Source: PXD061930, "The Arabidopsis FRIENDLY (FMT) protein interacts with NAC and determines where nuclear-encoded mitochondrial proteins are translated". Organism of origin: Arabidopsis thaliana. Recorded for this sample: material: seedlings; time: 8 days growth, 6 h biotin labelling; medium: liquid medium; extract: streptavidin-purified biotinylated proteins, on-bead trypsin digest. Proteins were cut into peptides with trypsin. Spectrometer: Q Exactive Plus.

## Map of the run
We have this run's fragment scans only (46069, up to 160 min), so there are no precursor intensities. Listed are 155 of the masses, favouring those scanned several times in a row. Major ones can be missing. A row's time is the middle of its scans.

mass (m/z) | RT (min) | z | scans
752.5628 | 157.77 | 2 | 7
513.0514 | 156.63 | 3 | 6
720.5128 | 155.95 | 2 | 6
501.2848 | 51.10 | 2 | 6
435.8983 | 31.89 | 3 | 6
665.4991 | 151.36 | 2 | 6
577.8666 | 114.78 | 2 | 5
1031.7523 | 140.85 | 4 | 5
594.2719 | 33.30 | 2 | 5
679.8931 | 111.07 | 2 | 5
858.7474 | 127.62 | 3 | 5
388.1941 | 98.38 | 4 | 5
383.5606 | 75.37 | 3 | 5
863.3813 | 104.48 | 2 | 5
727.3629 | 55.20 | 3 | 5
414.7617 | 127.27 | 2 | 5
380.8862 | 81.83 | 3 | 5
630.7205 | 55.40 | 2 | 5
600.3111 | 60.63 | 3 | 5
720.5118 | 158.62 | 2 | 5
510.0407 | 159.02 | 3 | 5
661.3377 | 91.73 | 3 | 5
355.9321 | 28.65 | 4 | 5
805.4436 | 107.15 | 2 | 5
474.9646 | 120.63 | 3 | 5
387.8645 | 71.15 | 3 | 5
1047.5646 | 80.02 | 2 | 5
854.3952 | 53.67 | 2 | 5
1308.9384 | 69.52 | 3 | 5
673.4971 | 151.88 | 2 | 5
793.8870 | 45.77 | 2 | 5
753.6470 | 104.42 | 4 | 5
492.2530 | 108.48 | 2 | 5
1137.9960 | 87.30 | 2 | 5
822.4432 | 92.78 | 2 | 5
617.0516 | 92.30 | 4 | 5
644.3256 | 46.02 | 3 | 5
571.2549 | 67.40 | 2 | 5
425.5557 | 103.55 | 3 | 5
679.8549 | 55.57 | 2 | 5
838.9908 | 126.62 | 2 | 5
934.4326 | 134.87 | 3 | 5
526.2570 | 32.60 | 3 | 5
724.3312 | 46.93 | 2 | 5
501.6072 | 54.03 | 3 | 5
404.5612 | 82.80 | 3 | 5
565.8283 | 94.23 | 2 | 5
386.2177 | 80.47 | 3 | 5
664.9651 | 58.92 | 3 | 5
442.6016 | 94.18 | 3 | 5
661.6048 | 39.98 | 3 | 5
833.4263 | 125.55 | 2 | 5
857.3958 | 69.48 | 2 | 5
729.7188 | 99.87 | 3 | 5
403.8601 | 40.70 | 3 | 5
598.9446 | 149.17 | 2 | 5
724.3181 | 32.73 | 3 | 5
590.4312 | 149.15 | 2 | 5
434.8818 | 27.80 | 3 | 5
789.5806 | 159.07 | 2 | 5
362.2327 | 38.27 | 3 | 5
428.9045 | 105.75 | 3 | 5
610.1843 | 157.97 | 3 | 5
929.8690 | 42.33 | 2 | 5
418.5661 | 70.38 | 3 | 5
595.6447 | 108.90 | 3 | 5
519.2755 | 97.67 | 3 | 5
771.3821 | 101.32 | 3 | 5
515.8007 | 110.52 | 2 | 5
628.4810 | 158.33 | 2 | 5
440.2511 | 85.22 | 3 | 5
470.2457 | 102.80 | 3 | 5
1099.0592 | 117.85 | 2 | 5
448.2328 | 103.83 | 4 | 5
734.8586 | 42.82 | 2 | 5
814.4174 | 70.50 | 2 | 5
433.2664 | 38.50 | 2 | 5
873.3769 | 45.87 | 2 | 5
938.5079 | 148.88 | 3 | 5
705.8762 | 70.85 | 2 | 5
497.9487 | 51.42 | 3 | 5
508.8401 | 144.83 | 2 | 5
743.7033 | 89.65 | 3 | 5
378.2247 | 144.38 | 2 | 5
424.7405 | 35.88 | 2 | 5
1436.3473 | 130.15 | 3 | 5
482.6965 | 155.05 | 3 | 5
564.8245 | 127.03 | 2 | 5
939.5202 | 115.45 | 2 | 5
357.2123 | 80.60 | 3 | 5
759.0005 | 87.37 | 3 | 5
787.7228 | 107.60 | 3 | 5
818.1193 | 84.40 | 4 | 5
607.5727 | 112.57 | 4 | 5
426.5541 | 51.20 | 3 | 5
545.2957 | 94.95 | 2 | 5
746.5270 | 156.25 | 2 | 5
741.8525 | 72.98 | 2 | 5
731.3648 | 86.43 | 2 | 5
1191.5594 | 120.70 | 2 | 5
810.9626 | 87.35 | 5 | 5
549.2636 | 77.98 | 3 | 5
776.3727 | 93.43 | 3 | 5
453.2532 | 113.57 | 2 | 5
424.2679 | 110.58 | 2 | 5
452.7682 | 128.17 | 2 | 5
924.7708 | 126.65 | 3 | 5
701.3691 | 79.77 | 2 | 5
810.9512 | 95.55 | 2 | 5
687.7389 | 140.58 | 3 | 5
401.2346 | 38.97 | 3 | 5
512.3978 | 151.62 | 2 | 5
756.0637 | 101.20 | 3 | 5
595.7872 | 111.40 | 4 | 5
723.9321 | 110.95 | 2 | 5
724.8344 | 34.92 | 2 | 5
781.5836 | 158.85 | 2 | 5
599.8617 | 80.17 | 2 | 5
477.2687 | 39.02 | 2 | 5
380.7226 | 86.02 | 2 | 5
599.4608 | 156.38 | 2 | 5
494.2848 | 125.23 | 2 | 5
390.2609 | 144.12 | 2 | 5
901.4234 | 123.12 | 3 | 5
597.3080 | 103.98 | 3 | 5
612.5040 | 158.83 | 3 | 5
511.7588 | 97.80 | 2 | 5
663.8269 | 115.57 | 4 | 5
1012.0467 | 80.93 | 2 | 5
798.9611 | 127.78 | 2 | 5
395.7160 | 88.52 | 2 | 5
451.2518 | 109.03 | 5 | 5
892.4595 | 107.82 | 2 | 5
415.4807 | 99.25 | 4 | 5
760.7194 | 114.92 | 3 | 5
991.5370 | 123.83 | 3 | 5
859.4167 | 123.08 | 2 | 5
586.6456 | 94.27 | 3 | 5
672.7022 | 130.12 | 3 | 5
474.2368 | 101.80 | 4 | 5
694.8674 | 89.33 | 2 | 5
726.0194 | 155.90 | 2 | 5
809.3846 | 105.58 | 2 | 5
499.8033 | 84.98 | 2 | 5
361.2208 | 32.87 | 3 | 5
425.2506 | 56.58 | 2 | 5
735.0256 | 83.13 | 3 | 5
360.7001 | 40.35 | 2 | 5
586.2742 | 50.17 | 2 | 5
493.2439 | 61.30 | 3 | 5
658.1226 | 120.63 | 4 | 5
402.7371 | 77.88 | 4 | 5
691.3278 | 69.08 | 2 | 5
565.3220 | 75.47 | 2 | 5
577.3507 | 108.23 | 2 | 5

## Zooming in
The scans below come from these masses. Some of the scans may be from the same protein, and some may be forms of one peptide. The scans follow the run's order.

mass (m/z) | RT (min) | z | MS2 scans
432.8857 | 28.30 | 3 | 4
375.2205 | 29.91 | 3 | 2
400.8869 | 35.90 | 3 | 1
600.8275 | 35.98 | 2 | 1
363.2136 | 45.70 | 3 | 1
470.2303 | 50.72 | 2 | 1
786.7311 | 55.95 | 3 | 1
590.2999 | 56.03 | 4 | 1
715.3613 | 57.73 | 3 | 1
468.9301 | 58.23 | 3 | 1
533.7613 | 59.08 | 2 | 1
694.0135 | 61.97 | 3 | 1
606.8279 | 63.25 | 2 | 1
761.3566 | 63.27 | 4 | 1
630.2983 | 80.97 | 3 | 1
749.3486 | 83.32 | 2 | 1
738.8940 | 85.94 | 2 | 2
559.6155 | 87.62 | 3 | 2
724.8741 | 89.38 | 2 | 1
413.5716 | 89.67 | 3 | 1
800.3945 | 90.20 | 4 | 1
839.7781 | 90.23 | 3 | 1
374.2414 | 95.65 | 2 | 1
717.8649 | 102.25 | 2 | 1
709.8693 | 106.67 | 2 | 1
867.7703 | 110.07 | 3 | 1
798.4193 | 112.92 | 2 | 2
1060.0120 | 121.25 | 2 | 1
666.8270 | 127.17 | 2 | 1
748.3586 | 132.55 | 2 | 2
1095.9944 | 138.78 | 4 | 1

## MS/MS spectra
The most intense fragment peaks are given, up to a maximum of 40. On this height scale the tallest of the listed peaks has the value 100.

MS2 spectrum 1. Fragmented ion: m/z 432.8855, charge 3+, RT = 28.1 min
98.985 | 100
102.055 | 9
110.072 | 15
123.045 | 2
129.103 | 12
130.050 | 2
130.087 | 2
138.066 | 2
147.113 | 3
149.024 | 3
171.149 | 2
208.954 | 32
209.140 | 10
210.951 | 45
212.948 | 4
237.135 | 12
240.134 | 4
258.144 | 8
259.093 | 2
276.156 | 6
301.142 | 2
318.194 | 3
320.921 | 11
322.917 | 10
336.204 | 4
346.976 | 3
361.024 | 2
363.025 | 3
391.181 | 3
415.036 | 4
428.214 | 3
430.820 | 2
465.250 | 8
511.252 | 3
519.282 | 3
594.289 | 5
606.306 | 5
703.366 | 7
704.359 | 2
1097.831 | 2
Identified fragments: 147.113 y1+ | 276.156 y2+ | 391.181 y3+ | 519.282 y4+ | 606.306 y5+ | 703.366 y6+ | 237.135 b2+ | 336.204 b3+ | 465.250 b4+ | 594.289 b5+ | 511.252 b9++ | 129.103 y1-H2O+ | 130.087 y1-NH3+ | 258.144 y2-H2O+ | 318.194 b3-H2O+ | 209.140 a2+ | 428.214 int PSKD | 102.055 immonium E | 110.072 immonium H
Candidate: HVVEEPSKDEK
P(correct): 0.99
Protein: Neurofilament protein-like protein (At3g05900, F4J9K9)

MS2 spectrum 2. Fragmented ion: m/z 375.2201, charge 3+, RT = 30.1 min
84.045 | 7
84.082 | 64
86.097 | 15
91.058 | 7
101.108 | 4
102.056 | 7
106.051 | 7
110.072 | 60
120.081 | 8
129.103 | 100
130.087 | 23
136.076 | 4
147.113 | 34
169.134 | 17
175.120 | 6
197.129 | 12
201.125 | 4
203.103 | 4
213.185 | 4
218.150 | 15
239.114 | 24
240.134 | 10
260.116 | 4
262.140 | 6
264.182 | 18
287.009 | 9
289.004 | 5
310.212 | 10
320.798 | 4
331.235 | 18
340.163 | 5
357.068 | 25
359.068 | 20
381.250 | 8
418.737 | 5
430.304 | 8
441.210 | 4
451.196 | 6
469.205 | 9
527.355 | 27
Identified fragments: 147.113 y1+ | 218.150 y2+ | 331.235 y3+ | 430.304 y4+ | 527.355 y5+ | 264.182 y5++ | 239.114 b2+ | 340.163 b3+ | 469.205 b4+ | 129.103 y1-H2O+ | 130.087 y1-NH3+ | 201.125 y2-NH3+ | 451.196 b4-H2O+ | 441.210 a4+ | 169.134 int PV-CO | 197.129 int PV | 203.103 int TT | 310.212 int PVL | 381.250 int PVLA | 84.045 immonium E-H2O | 84.082 immonium K-NH3 | 86.097 immonium L/I | 101.108 immonium K | 102.056 immonium E | 110.072 immonium H
Candidate: HTTEKPVLAK
P(correct): 0.99
Protein: Cysteine and histidine-rich domain-containing protein RAR1 (RAR1, Q9SE33)

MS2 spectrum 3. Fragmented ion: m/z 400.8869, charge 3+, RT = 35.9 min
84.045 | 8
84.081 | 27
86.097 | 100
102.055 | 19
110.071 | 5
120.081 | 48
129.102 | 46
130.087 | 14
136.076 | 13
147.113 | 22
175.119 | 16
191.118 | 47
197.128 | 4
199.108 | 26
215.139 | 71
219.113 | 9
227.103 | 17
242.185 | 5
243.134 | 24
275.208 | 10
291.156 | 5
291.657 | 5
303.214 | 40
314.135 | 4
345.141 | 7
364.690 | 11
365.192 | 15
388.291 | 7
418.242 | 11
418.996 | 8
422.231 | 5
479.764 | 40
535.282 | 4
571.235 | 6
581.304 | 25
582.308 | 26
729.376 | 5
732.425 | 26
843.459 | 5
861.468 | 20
Identified fragments: 147.113 y1+ | 275.208 y2+ | 388.291 y3+ | 732.425 y6+ | 861.468 y7+ | 479.764 y8++ | 243.134 b2+ | 129.102 y1-H2O+ | 130.087 y1-NH3+ | 843.459 y7-H2O+ | 422.231 y7-H2O++ | 535.282 y9-H2O++ | 215.139 a2+ | 199.108 int EP-CO | 227.103 int EP | 242.185 int LK | 314.135 int PES | 345.141 int ESQ | 571.235 int PESQE | 84.045 immonium E-H2O | 84.081 immonium K-NH3 | 86.097 immonium L/I | 102.055 immonium E
Candidate: LEPESQELKK
P(correct): 0.99
Protein: TPR5 (At1g56440, A0A178WG02)

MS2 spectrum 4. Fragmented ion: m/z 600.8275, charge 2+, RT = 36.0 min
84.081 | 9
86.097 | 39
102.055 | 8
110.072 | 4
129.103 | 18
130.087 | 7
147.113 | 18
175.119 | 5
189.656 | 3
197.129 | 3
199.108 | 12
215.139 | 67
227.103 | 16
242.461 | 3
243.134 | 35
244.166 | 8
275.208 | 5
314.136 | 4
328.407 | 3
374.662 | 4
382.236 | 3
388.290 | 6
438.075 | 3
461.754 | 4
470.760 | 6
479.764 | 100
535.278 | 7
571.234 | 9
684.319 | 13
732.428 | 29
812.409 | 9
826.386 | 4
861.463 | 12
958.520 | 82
The same neutral mass as scan 3, in a different charge state and at about the same time. The peaks in common include scan 3's b2+, y1+, y2+, y3+, y6+, y7+ and y8++.
Identified fragments: 147.113 y1+ | 275.208 y2+ | 388.290 y3+ | 732.428 y6+ | 861.463 y7+ | 958.520 y8+ | 479.764 y8++ | 243.134 b2+ | 684.319 b6+ | 129.103 y1-H2O+ | 130.087 y1-NH3+ | 470.760 y8-H2O++ | 535.278 y9-H2O++ | 215.139 a2+ | 199.108 int EP-CO | 227.103 int EP | 314.136 int PES | 571.234 int PESQE | 84.081 immonium K-NH3 | 86.097 immonium L/I | 102.055 immonium E
Candidate: LEPESQELKK
P(correct): 0.99
Protein: TPR5 (At1g56440, A0A178WG02)

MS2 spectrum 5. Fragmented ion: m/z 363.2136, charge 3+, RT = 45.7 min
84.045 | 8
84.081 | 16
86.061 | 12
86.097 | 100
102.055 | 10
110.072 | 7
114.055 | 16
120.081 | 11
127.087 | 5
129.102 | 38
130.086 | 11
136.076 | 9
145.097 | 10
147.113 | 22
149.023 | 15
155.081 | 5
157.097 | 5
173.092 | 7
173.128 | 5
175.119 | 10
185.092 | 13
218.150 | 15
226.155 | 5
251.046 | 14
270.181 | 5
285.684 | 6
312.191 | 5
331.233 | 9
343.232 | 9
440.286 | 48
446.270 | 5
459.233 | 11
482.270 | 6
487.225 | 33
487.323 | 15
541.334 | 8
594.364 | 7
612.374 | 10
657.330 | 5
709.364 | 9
Identified fragments: 147.113 y1+ | 218.150 y2+ | 331.233 y3+ | 487.323 y5+ | 487.225 b5+ | 657.330 b7+ | 129.102 y1-H2O+ | 130.086 y1-NH3+ | 459.233 a5+ | 270.181 int IGV | 84.045 immonium E-H2O | 84.081 immonium K-NH3 | 86.097 immonium L/I | 102.055 immonium E
Candidate: SRGGEIGVIAK at M+1
P(correct): 0.99
Protein: Plastidial pyruvate kinase 1, chloroplastic (PKP1, Q9LIK0)

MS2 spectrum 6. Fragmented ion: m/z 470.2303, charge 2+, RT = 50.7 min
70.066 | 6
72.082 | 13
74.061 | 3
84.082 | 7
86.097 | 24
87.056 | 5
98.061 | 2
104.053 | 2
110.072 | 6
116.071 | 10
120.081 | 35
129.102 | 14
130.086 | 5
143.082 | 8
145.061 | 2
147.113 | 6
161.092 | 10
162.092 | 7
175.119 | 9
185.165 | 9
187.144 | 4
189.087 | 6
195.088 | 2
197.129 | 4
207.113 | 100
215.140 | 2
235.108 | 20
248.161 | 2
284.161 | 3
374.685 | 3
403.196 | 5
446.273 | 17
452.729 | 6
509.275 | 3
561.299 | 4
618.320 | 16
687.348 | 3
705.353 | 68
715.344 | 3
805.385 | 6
Identified fragments: 175.119 y1+ | 446.273 y4+ | 561.299 y5+ | 618.320 y6+ | 705.353 y7+ | 235.108 b2+ | 687.348 y7-H2O+ | 207.113 a2+ | 145.061 int SG | 86.097 immonium L/I | 120.081 immonium F
Candidate: SFSGDSALR
P(correct): 0.99
Protein: TPR5 (At1g56440, A0A178WG02)

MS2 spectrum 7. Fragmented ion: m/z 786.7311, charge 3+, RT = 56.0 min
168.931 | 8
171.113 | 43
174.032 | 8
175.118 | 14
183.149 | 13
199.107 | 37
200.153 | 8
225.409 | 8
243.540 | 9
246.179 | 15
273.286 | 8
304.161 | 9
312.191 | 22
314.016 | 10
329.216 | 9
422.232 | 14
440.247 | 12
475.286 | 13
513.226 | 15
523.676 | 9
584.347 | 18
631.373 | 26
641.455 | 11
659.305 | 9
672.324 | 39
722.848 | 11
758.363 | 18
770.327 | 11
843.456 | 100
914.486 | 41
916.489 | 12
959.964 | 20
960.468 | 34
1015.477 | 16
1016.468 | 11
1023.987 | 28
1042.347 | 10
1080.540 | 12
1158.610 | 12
Identified fragments: 246.179 y2+ | 475.286 y4+ | 631.373 y6+ | 843.456 y8+ | 422.232 y8++ | 914.486 y9+ | 959.964 y18++ | 1023.987 y19++ | 1080.540 y20++ | 199.107 b2+ | 312.191 b3+ | 440.247 b4+ | 722.848 b13++ | 758.363 b14++ | 1015.477 y19-NH3++ | 171.113 a2+ | 960.468 y18++ isotope
Candidate: TPIQDQTDSSKDKAPDGVTQVK
P(correct): 0.90
Protein: Protein transport protein SEC16A homolog (MAG5, Q9FGK9)

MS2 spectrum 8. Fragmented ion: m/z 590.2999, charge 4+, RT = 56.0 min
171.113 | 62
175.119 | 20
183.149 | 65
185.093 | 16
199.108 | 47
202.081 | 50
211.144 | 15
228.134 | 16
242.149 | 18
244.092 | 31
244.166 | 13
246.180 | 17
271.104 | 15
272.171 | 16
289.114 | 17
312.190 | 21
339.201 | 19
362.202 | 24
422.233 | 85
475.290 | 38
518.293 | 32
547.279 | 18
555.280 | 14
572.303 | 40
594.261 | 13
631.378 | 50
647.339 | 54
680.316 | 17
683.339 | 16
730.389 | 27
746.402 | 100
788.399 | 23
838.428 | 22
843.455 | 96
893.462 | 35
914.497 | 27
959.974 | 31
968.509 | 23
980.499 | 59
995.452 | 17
The same neutral mass as scan 7, in a different charge state and at about the same time. Shared peaks include scan 7's b3+, y2+, y4+, y6+, y8+, y8++, y9+ and y18++.
Identified fragments: 246.180 y2+ | 475.290 y4+ | 631.378 y6+ | 746.402 y7+ | 843.455 y8+ | 422.233 y8++ | 914.497 y9+ | 730.389 y14++ | 838.428 y16++ | 959.974 y18++ | 199.108 b2+ | 312.190 b3+ | 555.280 b5+ | 683.339 b6+ | 893.462 y17-H2O++ | 171.113 a2+ | 183.149 int PI-CO | 211.144 int PI | 228.134 int QV | 242.149 int IQ | 244.092 int QD | 339.201 int PIQ
Candidate: TPIQDQTDSSKDKAPDGVTQVK
P(correct): 0.99
Protein: Protein transport protein SEC16A homolog (MAG5, Q9FGK9)
Likely co-fragmented peptide: SNSFVEGVSQK (2+), giving 202.081 b2+ | 289.114 b3+ | 362.202 y3+ | 518.293 y5+ | 647.339 y6+ | 980.499 y9+

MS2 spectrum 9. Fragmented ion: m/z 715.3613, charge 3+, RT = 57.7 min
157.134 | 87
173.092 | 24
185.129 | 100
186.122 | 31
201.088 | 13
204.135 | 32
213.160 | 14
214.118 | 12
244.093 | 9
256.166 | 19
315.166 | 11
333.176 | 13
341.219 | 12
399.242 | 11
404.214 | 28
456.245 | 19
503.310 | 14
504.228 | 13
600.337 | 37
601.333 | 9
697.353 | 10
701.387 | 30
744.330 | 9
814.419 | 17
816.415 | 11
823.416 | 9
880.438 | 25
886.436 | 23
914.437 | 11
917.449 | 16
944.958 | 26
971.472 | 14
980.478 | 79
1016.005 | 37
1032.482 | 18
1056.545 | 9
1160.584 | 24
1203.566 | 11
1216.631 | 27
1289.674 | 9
Identified fragments: 204.135 y2+ | 333.176 y3+ | 404.214 y4+ | 600.337 y6+ | 701.387 y7+ | 816.415 y8+ | 917.449 y9+ | 1032.482 y10+ | 1160.584 y11+ | 880.438 y16++ | 944.958 y17++ | 980.478 y18++ | 1016.005 y19++ | 185.129 b2+ | 256.166 b3+ | 186.122 y2-H2O+ | 315.166 y3-H2O+ | 814.419 y15-NH3++ | 971.472 y18-H2O++ | 157.134 a2+ | 173.092 int AE-CO | 201.088 int AE | 244.093 int EN
Candidate: LAAEDENIKKDTDTPVAEGK
P(correct): 0.99
Protein: Neurofilament protein-like protein (At3g05900, F4J9K9)

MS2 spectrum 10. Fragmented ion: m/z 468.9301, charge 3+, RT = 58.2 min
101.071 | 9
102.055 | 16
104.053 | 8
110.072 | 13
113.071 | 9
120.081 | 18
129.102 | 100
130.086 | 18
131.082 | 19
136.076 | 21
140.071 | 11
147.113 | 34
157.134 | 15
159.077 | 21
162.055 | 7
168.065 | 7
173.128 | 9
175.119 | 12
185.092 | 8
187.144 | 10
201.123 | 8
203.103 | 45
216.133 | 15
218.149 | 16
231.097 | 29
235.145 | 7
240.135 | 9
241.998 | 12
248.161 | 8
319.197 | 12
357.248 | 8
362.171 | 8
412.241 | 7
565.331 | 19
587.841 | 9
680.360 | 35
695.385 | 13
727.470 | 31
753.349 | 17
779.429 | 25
Identified fragments: 147.113 y1+ | 218.149 y2+ | 727.470 y7+ | 587.841 y11++ | 231.097 b2+ | 129.102 y1-H2O+ | 130.086 y1-NH3+ | 201.123 y2-NH3+ | 203.103 a2+ | 102.055 immonium E | 104.053 immonium M
Candidate: TEMTSKPVTLVAK
P(correct): 0.90
Protein: TPR5 (At1g56440, A0A178WG02)
Likely co-fragmented peptide: GTVDFVATK (2+), giving 159.077 b2+ | 248.161 y2+ | 319.197 y3+ | 565.331 y5+ | 680.360 y6+ | 779.429 y7+

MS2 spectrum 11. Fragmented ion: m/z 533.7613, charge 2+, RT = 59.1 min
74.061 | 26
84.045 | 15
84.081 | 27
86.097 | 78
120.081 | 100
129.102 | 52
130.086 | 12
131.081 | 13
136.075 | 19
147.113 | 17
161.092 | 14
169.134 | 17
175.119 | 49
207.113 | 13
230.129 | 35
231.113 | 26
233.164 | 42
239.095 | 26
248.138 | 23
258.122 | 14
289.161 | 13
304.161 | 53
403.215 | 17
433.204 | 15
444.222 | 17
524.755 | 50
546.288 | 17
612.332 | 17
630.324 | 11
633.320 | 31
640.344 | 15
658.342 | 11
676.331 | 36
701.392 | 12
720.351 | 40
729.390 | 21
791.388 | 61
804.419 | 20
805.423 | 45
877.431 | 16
Identified fragments: 175.119 y1+ | 304.161 y2+ | 433.204 y3+ | 546.288 y4+ | 633.320 y5+ | 720.351 y6+ | 791.388 y7+ | 258.122 b2-H2O+ | 248.138 a2+ | 524.755 precursor-H2O++ | 84.045 immonium E-H2O | 86.097 immonium L/I | 120.081 immonium F
Candidate: QFASSLEER
P(correct): 0.99
Protein: Protein transport protein SEC16A homolog (MAG5, Q9FGK9)

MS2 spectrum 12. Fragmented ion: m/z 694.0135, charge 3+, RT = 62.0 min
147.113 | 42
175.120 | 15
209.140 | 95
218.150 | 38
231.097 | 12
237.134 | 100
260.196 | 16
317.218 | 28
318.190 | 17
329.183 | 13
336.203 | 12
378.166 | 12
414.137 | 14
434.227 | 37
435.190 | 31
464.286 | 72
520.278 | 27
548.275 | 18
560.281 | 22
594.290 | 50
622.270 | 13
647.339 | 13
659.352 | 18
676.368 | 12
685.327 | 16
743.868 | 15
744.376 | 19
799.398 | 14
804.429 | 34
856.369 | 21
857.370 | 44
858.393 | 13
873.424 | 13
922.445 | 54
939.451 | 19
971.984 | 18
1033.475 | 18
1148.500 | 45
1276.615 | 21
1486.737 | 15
Identified fragments: 147.113 y1+ | 218.150 y2+ | 434.227 y4+ | 647.339 y6+ | 1033.475 y9+ | 1148.500 y10+ | 1276.615 y11+ | 1486.737 y13+ | 743.868 y13++ | 922.445 y16++ | 971.984 y17++ | 237.134 b2+ | 336.203 b3+ | 594.290 b5+ | 804.429 b7+ | 329.183 y3-H2O+ | 799.398 y14-H2O++ | 318.190 b3-H2O+ | 209.140 a2+ | 744.376 y13++ isotope
Candidate: HVVEEPLKDEQENVSEAK
P(correct): 0.99
Protein: Neurofilament protein-like protein (At3g05900, F4J9K9)

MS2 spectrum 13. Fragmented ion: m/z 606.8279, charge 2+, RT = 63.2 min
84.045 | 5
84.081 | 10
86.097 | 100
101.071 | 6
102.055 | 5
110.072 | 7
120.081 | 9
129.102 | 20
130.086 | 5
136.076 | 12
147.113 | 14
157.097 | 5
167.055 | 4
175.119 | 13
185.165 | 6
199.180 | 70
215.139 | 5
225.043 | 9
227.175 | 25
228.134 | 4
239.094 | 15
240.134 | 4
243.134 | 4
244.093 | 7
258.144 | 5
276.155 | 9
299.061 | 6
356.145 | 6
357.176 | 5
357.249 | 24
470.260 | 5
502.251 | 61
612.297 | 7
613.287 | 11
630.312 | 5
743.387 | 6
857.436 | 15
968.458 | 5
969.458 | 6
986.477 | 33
Identified fragments: 147.113 y1+ | 276.155 y2+ | 502.251 y4+ | 630.312 y5+ | 743.387 y6+ | 857.436 y7+ | 986.477 y8+ | 227.175 b2+ | 470.260 b4+ | 129.102 y1-H2O+ | 130.086 y1-NH3+ | 258.144 y2-H2O+ | 612.297 y5-H2O+ | 613.287 y5-NH3+ | 969.458 y8-NH3+ | 199.180 a2+ | 215.139 int IE-CO | 228.134 int NI | 243.134 int IE | 244.093 int EN | 356.145 int PEE | 357.176 int IEN | 84.045 immonium E-H2O | 84.081 immonium K-NH3 | 86.097 immonium L/I | 101.071 immonium Q | 102.055 immonium E
Candidate: LIENIQPEEK
P(correct): 0.99
Protein: TPR5 (At1g56440, A0A178WG02)

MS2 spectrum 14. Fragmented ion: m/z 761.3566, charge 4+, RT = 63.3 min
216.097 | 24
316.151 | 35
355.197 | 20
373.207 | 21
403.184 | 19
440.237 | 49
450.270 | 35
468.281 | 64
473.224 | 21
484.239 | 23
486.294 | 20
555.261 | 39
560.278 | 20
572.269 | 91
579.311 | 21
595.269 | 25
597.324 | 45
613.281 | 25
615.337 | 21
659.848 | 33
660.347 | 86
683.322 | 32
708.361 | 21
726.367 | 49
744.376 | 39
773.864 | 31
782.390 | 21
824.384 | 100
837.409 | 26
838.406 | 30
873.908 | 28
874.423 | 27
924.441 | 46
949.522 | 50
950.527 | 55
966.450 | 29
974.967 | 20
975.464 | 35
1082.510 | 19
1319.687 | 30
Identified fragments: 440.237 y4+ | 555.261 y5+ | 683.322 y6+ | 782.390 y7+ | 773.864 y14++ | 824.384 y15++ | 924.441 y17++ | 974.967 y18++ | 1082.510 y20++ | 316.151 b3+ | 403.184 b4+ | 966.450 y18-NH3++ | 975.464 y18++ isotope
Candidate: SLDSYNQASQTTVTGQAHDQQVQN(deam)GHAR
P(correct): 0.90
Protein: Protein transport protein SEC16A homolog (MAG5, Q9FGK9)

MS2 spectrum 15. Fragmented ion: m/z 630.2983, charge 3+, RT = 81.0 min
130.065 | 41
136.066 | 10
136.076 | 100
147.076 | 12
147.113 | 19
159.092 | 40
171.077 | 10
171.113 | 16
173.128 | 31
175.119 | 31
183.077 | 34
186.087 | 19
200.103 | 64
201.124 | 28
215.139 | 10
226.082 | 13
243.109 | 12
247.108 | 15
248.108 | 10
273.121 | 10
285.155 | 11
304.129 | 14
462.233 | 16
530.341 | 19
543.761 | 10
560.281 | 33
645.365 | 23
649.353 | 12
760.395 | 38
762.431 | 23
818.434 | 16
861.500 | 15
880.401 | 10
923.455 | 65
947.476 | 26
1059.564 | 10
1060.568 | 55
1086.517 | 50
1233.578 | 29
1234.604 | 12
Identified fragments: 175.119 y1+ | 530.341 y4+ | 645.365 y5+ | 760.395 y6+ | 923.455 y7+ | 462.233 y7++ | 1086.517 y8+ | 543.761 y8++ | 1233.578 y9+ | 171.113 b2+ | 285.155 b3+ | 243.109 int NQ | 136.076 immonium Y
Candidate: LGNENQFYYDDNLKR
P(correct): 0.99
Protein: Protein transport protein SEC16A homolog (MAG5, Q9FGK9)

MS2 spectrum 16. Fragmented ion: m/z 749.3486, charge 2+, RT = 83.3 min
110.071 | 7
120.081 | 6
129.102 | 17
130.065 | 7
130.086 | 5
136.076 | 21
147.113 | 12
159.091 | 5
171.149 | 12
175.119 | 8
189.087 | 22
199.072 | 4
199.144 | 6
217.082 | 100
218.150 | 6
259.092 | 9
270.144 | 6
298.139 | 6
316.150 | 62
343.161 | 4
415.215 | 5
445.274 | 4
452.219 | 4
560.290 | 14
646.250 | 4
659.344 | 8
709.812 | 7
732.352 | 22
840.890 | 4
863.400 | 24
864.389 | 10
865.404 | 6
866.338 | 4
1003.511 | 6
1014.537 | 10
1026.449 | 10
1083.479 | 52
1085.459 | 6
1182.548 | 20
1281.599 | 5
Identified fragments: 147.113 y1+ | 218.150 y2+ | 445.274 y4+ | 732.352 y7+ | 863.400 y8+ | 1026.449 y9+ | 1083.479 y10+ | 1182.548 y11+ | 217.082 b2+ | 316.150 b3+ | 415.215 b4+ | 129.102 y1-H2O+ | 130.086 y1-NH3+ | 199.072 b2-H2O+ | 298.139 b3-H2O+ | 189.087 a2+ | 171.149 int VV-CO | 199.144 int VV | 343.161 int DNL | 136.076 immonium Y
Candidate: SEVVGYMGDDNLAK
P(correct): 0.99
Protein: Malate dehydrogenase 1, mitochondrial (At1g53240, Q9ZP06)

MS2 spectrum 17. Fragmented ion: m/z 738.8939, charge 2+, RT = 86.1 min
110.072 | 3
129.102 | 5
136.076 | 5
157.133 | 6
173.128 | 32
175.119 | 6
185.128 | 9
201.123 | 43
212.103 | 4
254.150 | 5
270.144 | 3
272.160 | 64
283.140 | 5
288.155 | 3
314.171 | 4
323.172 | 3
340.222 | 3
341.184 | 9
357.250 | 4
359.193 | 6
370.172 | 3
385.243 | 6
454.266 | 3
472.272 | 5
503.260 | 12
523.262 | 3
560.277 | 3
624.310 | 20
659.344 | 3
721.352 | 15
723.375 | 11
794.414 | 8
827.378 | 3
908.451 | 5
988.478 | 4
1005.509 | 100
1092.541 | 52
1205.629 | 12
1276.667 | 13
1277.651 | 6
Identified fragments: 175.119 y1+ | 523.262 y4+ | 624.310 y5+ | 723.375 y6+ | 794.414 y7+ | 908.451 y8+ | 1005.509 y9+ | 503.260 y9++ | 1092.541 y10+ | 1205.629 y11+ | 1276.667 y12+ | 201.123 b2+ | 272.160 b3+ | 385.243 b4+ | 472.272 b5+ | 988.478 y9-NH3+ | 254.150 b3-H2O+ | 454.266 b5-H2O+ | 173.128 a2+ | 357.250 a4+ | 157.133 int IA-CO | 185.128 int IA | 212.103 int PN | 283.140 int PNA | 370.172 int SPNA | 136.076 immonium Y
Candidate: SIALSPNAVTYANR
P(correct): 0.99
Protein: TPR5 (At1g56440, A0A178WG02)

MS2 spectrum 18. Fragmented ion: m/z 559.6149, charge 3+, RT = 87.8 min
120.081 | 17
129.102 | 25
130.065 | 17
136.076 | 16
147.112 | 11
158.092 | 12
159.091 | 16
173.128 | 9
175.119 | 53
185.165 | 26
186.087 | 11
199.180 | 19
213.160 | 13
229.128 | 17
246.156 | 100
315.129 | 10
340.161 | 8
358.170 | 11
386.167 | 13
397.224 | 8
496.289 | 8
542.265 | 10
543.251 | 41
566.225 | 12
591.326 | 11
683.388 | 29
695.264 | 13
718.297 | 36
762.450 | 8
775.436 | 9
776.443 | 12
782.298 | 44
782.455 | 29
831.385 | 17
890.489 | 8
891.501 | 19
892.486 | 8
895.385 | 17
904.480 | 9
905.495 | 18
Identified fragments: 175.119 y1+ | 566.225 y4+ | 695.264 y5+ | 782.298 y6+ | 895.385 y7+ | 683.388 b6+ | 782.455 b7+ | 158.092 y1-NH3+ | 718.297 y6-CH4SO+ | 831.385 y7-CH4SO+ | 397.224 int PIW | 496.289 int PIWV | 159.091 immonium W
Candidate: TGKPIWVISEDM(ox)ER
P(correct): 0.90
Protein: Chloroplastic ATP-dependent Clp protease proteolytic subunit 1 (clpP1, P56772)

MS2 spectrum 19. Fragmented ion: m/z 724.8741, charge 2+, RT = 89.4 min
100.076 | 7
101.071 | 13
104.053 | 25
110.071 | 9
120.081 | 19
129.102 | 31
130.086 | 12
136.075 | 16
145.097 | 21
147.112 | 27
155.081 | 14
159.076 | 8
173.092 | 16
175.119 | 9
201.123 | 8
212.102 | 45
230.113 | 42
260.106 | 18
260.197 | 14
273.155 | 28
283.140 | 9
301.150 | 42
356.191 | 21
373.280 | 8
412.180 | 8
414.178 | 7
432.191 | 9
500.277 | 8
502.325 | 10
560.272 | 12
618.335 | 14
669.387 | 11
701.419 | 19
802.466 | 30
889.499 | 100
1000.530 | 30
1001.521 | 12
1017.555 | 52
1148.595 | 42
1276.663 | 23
Identified fragments: 147.112 y1+ | 260.197 y2+ | 373.280 y3+ | 502.325 y4+ | 701.419 y6+ | 802.466 y7+ | 889.499 y8+ | 1017.555 y9+ | 1148.595 y10+ | 1276.663 y12+ | 173.092 b2+ | 230.113 b3+ | 301.150 b4+ | 432.191 b5+ | 129.102 y1-H2O+ | 130.086 y1-NH3+ | 1000.530 y9-NH3+ | 500.277 y9-H2O++ | 155.081 b2-H2O+ | 212.102 b3-H2O+ | 283.140 b4-H2O+ | 414.178 b5-H2O+ | 145.097 a2+ | 273.155 a4+ | 159.076 int TG | 260.106 int MQ | 101.071 immonium Q | 104.053 immonium M
Candidate: ATGAMQSTAQELLK
P(correct): 0.99
Protein: TPR5 (At1g56440, A0A178WG02)

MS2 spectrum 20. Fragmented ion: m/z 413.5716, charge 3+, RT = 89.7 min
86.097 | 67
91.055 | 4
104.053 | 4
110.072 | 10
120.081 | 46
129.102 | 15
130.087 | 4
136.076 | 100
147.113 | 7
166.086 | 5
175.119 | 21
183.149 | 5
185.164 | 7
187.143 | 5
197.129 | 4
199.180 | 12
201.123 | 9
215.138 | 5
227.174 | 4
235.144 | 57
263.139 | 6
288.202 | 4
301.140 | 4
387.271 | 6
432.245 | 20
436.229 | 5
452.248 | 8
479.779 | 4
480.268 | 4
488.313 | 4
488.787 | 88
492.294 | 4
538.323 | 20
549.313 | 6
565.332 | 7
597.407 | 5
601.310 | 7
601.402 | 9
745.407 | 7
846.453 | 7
Identified fragments: 175.119 y1+ | 288.202 y2+ | 432.245 y7++ | 488.787 y8++ | 538.323 y9++ | 263.139 b2+ | 479.779 y8-H2O++ | 235.144 a2+ | 201.123 int SL | 86.097 immonium L/I | 120.081 immonium F | 136.076 immonium Y
Candidate: YVIFNRASLR
P(correct): 0.85
Protein: Pentatricopeptide repeat-containing protein DOT4, chloroplastic (DOT4, Q9SN39)

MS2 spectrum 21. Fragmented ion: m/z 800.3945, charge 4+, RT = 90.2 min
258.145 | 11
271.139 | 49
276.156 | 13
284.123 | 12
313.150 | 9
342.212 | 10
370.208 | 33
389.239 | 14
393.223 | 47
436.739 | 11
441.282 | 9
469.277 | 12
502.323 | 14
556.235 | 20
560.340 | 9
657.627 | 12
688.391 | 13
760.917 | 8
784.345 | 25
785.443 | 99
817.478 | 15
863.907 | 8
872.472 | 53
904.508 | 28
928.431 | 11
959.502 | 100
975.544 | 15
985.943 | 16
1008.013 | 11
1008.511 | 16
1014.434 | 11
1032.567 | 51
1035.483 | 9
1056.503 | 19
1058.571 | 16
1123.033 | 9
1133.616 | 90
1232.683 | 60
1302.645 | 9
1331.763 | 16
Identified fragments: 276.156 y2+ | 389.239 y3+ | 502.323 y4+ | 688.391 y6+ | 785.443 y7+ | 393.223 y7++ | 872.472 y8+ | 436.739 y8++ | 959.502 y9+ | 1058.571 y10+ | 1302.645 y12+ | 1008.013 y18++ | 258.145 y2-H2O+ | 284.123 int PAD | 313.150 int PTN | 556.235 int PTNQD | 1008.511 y18++ isotope
Candidate: AVPTNQDLDTEPKKETEEDVSSPADIIEK
P(correct): 0.90
Protein: Neurofilament protein-like protein (At3g05900, F4J9K9)

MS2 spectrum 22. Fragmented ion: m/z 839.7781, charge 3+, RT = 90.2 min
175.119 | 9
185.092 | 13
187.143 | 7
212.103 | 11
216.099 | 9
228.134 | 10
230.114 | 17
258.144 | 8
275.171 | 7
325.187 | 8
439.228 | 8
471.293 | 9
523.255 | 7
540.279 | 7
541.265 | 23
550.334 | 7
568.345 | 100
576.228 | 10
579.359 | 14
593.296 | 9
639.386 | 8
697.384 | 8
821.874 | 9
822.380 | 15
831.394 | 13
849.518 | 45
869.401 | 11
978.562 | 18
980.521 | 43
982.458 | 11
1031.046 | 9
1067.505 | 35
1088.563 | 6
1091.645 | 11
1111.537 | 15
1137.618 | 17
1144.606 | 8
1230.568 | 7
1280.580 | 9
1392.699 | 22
Identified fragments: 275.171 y2+ | 471.293 y4+ | 568.345 y5+ | 639.386 y6+ | 849.518 y8+ | 978.562 y9+ | 1091.645 y10+ | 980.521 y18++ | 1031.046 y19++ | 1144.606 y21++ | 230.114 b2+ | 258.144 y2-NH3+ | 212.103 b2-H2O+ | 325.187 b3-H2O+ | 439.228 b4-H2O+ | 540.279 b5-H2O+ | 541.265 b5-NH3+ | 1280.580 b12-H2O+ | 216.099 int NT | 228.134 int LN
Candidate: QTLNTPGQAEEEKIEPLAPPVQK
P(correct): 0.90
Protein: Cysteine and histidine-rich domain-containing protein RAR1 (RAR1, Q9SE33)

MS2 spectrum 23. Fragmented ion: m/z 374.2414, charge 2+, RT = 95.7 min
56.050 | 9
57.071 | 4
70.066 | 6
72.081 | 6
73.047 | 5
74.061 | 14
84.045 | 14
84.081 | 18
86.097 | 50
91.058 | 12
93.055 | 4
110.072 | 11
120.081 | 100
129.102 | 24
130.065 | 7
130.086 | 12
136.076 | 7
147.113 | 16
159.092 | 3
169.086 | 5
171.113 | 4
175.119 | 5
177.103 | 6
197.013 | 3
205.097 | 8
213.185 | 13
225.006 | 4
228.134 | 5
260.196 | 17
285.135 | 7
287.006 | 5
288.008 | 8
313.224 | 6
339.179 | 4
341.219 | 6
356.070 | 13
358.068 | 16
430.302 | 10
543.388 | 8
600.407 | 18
Identified fragments: 147.113 y1+ | 260.196 y2+ | 430.302 y4+ | 543.388 y5+ | 600.407 y6+ | 205.097 b2+ | 129.102 y1-H2O+ | 130.086 y1-NH3+ | 177.103 a2+ | 171.113 int GI | 228.134 int GIG | 341.219 int GIGI | 84.081 immonium K-NH3 | 86.097 immonium L/I | 120.081 immonium F
Candidate: FGIGILK
P(correct): 0.98
Protein: Protein transport protein SEC16A homolog (MAG5, Q9FGK9)

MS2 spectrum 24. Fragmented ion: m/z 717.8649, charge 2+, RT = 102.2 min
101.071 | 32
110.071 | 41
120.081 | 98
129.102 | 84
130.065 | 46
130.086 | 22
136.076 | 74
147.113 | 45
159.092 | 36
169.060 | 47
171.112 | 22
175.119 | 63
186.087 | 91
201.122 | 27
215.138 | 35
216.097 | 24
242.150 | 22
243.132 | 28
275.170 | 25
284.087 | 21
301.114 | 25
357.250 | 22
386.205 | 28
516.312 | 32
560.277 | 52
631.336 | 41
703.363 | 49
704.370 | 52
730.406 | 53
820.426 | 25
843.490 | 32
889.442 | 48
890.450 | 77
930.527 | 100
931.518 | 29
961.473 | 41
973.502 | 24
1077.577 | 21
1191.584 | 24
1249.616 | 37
Identified fragments: 147.113 y1+ | 275.170 y2+ | 516.312 y4+ | 631.336 y5+ | 730.406 y6+ | 843.490 y7+ | 930.527 y8+ | 1077.577 y9+ | 186.087 b2+ | 301.114 b3+ | 129.102 y1-H2O+ | 130.086 y1-NH3+ | 386.205 y3-NH3+ | 169.060 b2-NH3+ | 284.087 b3-NH3+ | 201.122 int SI | 242.150 int LQ | 101.071 immonium Q | 120.081 immonium F
Candidate: GQDGFSIVDLQQK
P(correct): 0.99
Protein: Galactose oxidase/kelch repeat superfamily protein (At2g36360, F4IMW3)

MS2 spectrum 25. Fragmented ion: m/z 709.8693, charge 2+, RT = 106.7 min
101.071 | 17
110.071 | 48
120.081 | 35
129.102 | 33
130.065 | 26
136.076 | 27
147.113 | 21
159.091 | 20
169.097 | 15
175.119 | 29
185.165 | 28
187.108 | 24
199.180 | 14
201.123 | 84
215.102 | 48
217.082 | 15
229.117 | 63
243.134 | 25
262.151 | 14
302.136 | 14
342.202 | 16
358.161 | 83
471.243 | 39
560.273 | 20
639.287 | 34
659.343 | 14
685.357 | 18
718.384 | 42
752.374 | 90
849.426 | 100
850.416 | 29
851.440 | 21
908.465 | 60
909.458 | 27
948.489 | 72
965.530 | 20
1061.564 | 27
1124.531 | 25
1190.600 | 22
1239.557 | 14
Identified fragments: 175.119 y1+ | 262.151 y2+ | 718.384 y7+ | 849.426 y8+ | 948.489 y9+ | 1061.564 y10+ | 1190.600 y11+ | 229.117 b2+ | 358.161 b3+ | 471.243 b4+ | 201.123 a2+ | 169.097 int VS-H2O | 187.108 int VS | 243.134 int IE | 342.202 int ELV | 101.071 immonium Q
Candidate: DIELVMTQAGVSR
P(correct): 0.90

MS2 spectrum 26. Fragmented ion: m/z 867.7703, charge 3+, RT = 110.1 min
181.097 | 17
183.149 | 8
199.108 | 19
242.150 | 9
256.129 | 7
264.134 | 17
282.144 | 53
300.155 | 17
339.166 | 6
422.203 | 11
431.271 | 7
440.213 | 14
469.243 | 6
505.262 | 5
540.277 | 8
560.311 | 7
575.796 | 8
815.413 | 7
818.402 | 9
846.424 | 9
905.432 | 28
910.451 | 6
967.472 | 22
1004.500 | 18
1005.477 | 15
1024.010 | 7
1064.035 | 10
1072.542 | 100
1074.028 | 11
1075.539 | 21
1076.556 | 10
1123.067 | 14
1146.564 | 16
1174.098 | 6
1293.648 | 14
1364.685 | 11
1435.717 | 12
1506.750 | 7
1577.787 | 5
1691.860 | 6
Identified fragments: 431.271 y3+ | 560.311 y4+ | 818.402 y6+ | 905.432 y7+ | 1004.500 y8+ | 1075.539 y9+ | 1146.564 y10+ | 1293.648 y11+ | 1364.685 y12+ | 1435.717 y13+ | 1506.750 y14+ | 1577.787 y15+ | 1691.860 y16+ | 846.424 y16++ | 967.472 y18++ | 1024.010 y19++ | 1072.542 y20++ | 1123.067 y21++ | 256.129 b3+ | 910.451 b9+ | 1064.035 y20-NH3++ | 339.166 b4-H2O+ | 440.213 b5-H2O+ | 181.097 int PT-H2O | 199.108 int PT | 242.150 int AAV | 282.144 int PTT-H2O | 300.155 int PTT
Candidate: SAPTTPINQNAAAAFAAVSEEERQK
P(correct): 0.99
Protein: Phosphoenolpyruvate carboxykinase (ATP) 1 (PCK1, Q9T074)

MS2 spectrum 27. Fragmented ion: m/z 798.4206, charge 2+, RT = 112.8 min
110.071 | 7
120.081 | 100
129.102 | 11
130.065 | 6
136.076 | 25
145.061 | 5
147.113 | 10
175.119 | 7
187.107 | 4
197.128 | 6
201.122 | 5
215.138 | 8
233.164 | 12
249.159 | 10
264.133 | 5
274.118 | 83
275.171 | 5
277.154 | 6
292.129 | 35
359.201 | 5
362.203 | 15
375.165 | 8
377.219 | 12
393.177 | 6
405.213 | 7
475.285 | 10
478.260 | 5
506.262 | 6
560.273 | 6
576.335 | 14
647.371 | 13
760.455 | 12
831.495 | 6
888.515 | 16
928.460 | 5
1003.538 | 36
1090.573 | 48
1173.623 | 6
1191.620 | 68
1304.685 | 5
Identified fragments: 147.113 y1+ | 275.171 y3+ | 362.203 y4+ | 475.285 y5+ | 576.335 y6+ | 647.371 y7+ | 760.455 y8+ | 831.495 y9+ | 888.515 y10+ | 1003.538 y11+ | 1090.573 y12+ | 1191.620 y13+ | 145.061 b2+ | 292.129 b3+ | 405.213 b4+ | 506.262 b5+ | 129.102 y1-H2O+ | 201.122 y2-NH3+ | 274.118 b3-H2O+ | 264.133 a3+ | 377.219 a4+ | 197.128 int IT-H2O | 215.138 int IT | 120.081 immonium F
Candidate: GSFITSN(deam)GALATLSGAK
P(correct): 0.99
Protein: Phosphoenolpyruvate carboxykinase (ATP) 1 (PCK1, Q9T074)

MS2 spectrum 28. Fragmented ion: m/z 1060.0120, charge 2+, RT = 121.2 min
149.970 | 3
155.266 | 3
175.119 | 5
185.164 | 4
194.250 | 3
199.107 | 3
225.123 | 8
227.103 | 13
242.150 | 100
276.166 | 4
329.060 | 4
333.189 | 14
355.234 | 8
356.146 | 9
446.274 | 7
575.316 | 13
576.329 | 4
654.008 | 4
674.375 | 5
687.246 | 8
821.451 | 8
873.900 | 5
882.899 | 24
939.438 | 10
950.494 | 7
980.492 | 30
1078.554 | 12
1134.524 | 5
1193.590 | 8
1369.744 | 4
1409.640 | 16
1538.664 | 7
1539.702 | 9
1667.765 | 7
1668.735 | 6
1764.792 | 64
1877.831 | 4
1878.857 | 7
Identified fragments: 175.119 y1+ | 276.166 y2+ | 333.189 y3+ | 446.274 y4+ | 575.316 y5+ | 674.375 y6+ | 821.451 y7+ | 950.494 y8+ | 1078.554 y9+ | 1193.590 y10+ | 1409.640 y12+ | 1764.792 y15+ | 882.899 y15++ | 939.438 y16++ | 242.150 b2+ | 355.234 b3+ | 873.900 y15-H2O++ | 225.123 b2-NH3+ | 199.107 int PE-CO | 227.103 int PE | 356.146 int PEE | 687.246 int PEESED
Candidate: LQIPEESEDQEFVELGTR
P(correct): 0.99
Protein: Galactose oxidase/kelch repeat superfamily protein (At2g36360, F4IMW3)

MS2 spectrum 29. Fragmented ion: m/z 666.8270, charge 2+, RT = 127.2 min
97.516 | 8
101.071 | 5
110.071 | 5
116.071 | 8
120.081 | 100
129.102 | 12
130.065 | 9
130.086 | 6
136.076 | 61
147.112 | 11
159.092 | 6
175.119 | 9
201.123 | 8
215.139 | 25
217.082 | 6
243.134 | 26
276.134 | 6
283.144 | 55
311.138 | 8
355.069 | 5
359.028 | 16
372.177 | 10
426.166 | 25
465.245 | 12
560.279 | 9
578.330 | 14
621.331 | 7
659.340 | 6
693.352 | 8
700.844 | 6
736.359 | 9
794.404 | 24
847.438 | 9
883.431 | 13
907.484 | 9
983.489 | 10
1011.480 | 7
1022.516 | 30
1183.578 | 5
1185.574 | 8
Identified fragments: 147.112 y1+ | 465.245 y4+ | 578.330 y5+ | 693.352 y6+ | 794.404 y7+ | 907.484 y8+ | 1022.516 y9+ | 1185.574 y10+ | 311.138 b2+ | 426.166 b3+ | 129.102 y1-H2O+ | 130.086 y1-NH3+ | 283.144 a2+ | 215.139 int IT | 217.082 int TD | 120.081 immonium F | 136.076 immonium Y
Candidate: FYDITDLGNFK
P(correct): 0.99
Protein: 3-isopropylmalate dehydratase large subunit, chloroplastic (IIL1, Q94AR8)

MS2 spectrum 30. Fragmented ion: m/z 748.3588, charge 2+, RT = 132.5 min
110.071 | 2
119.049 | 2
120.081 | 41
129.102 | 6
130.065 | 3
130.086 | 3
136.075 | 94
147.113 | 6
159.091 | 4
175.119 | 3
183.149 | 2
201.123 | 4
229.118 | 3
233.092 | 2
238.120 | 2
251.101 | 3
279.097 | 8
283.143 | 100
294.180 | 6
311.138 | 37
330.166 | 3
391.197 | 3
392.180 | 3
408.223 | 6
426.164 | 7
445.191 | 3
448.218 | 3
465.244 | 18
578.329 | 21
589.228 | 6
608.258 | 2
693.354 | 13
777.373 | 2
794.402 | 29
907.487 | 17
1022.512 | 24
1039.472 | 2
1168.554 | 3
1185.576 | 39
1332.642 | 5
Compared with scan 29, the neutral mass is about 163.06 Da heavier. The peaks in common include that scan's y1+, y4+, y5+, y6+, y7+, y8+, y9+ and y10+. Shifted by that mass: scan 29's b3+ to 589.228 (b4+ here).
Identified fragments: 147.113 y1+ | 294.180 y2+ | 408.223 y3+ | 465.244 y4+ | 578.329 y5+ | 693.354 y6+ | 794.402 y7+ | 907.487 y8+ | 1022.512 y9+ | 1185.576 y10+ | 1332.642 y11+ | 311.138 b2+ | 589.228 b4+ | 129.102 y1-H2O+ | 130.086 y1-NH3+ | 391.197 y3-NH3+ | 448.218 y4-NH3+ | 777.373 y7-NH3+ | 1168.554 y10-NH3+ | 283.143 a2+ | 201.123 int DI-CO | 229.118 int DI | 251.101 int YD-CO | 279.097 int YD | 330.166 int DIT | 392.180 int YDI | 426.164 int FYD | 445.191 int DITD | 120.081 immonium F | 136.075 immonium Y
Candidate: YFYDITDLGNFK
P(correct): 0.99
Protein: 3-isopropylmalate dehydratase large subunit, chloroplastic (IIL1, Q94AR8)

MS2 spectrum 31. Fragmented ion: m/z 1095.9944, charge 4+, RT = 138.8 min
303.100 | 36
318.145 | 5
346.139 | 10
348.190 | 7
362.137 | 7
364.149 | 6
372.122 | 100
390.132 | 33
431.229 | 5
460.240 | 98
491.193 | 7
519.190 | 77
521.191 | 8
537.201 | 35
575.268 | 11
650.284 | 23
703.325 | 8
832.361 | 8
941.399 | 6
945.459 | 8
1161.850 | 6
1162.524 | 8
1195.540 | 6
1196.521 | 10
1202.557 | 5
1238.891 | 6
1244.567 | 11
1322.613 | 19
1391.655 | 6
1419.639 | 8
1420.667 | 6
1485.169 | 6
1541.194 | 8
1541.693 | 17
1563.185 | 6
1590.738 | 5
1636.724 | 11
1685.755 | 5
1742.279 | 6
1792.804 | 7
Identified fragments: none
Candidate: no confident match

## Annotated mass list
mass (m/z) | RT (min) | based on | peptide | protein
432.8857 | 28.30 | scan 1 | HVVEEPSKDEK | Neurofilament protein-like protein (F4J9K9)
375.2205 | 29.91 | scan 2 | HTTEKPVLAK | RAR1
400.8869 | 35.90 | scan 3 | LEPESQELKK | TPR5 (A0A178WG02)
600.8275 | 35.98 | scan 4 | LEPESQELKK | TPR5 (A0A178WG02)
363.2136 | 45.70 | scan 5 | SRGGEIGVIAK at M+1 | PKP1
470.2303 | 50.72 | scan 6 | SFSGDSALR | TPR5 (A0A178WG02)
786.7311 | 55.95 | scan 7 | TPIQDQTDSSKDKAPDGVTQVK | MAG5
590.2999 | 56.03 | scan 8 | TPIQDQTDSSKDKAPDGVTQVK | MAG5
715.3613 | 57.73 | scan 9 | LAAEDENIKKDTDTPVAEGK | Neurofilament protein-like protein (F4J9K9)
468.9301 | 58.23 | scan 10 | TEMTSKPVTLVAK | TPR5 (A0A178WG02)
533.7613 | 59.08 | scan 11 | QFASSLEER | MAG5
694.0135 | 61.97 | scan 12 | HVVEEPLKDEQENVSEAK | Neurofilament protein-like protein (F4J9K9)
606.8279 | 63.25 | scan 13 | LIENIQPEEK | TPR5 (A0A178WG02)
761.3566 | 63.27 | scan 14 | SLDSYNQASQTTVTGQAHDQQVQN(deam)GHAR | MAG5
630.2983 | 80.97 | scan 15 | LGNENQFYYDDNLKR | MAG5
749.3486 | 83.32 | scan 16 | SEVVGYMGDDNLAK | At1g53240
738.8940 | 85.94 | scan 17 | SIALSPNAVTYANR | TPR5 (A0A178WG02)
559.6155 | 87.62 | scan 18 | TGKPIWVISEDM(ox)ER | clpP1
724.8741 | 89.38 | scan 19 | ATGAMQSTAQELLK | TPR5 (A0A178WG02)
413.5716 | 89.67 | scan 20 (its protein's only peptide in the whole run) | YVIFNRASLR | DOT4 (rests on one peptide)
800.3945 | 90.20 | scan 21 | AVPTNQDLDTEPKKETEEDVSSPADIIEK | Neurofilament protein-like protein (F4J9K9)
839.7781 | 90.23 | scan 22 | QTLNTPGQAEEEKIEPLAPPVQK | RAR1
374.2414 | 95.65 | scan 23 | FGIGILK | MAG5
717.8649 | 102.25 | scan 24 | GQDGFSIVDLQQK | Galactose oxidase/kelch repeat superfamily protein (F4IMW3)
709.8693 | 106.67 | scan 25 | DIELVMTQAGVSR | -
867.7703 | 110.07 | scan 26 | SAPTTPINQNAAAAFAAVSEEERQK | PCK1
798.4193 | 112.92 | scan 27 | GSFITSN(deam)GALATLSGAK | PCK1
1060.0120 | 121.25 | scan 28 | LQIPEESEDQEFVELGTR | Galactose oxidase/kelch repeat superfamily protein (F4IMW3)
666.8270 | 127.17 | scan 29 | FYDITDLGNFK | IIL1
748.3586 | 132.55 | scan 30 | YFYDITDLGNFK | IIL1
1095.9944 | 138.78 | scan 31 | no label | -

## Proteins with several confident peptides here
- Scans 1, 9, 12 and 21: 4 peptides of Neurofilament protein-like protein (At3g05900, F4J9K9). These scans cover residues 435-463, 470-480, 528-545 and 551-570 of its 673 residues.
- Scans 2 and 22: 2 peptides of Cysteine and histidine-rich domain-containing protein RAR1 (RAR1, Q9SE33). These scans cover residues 71-80 and 126-148 of its 226 residues.
- Scans 3, 4, 6, 10, 13, 17 and 19: 6 peptides of TPR5 (At1g56440, A0A178WG02). These scans cover residues 110-123, 180-189, 206-219, 232-244, 264-273 and 365-373 of its 476 residues.
- Scans 7, 8, 11, 14, 15 and 23: 5 peptides of Protein transport protein SEC16A homolog (MAG5, Q9FGK9). These scans cover residues 339-366, 930-938, 1037-1058, 1071-1077 and 1094-1108 of its 1350 residues.
- Scans 24 and 28: 2 peptides of Galactose oxidase/kelch repeat superfamily protein (At2g36360, F4IMW3). These scans cover residues 356-368 and 379-396 of its 518 residues.
- Scans 26 and 27: 2 peptides of Phosphoenolpyruvate carboxykinase (ATP) 1 (PCK1, Q9T074). These scans cover residues 62-86 and 170-186 of its 671 residues.
- Scans 29 and 30: 2 peptides of 3-isopropylmalate dehydratase large subunit, chloroplastic (IIL1, Q94AR8). These scans cover residues 159-170 of its 509 residues.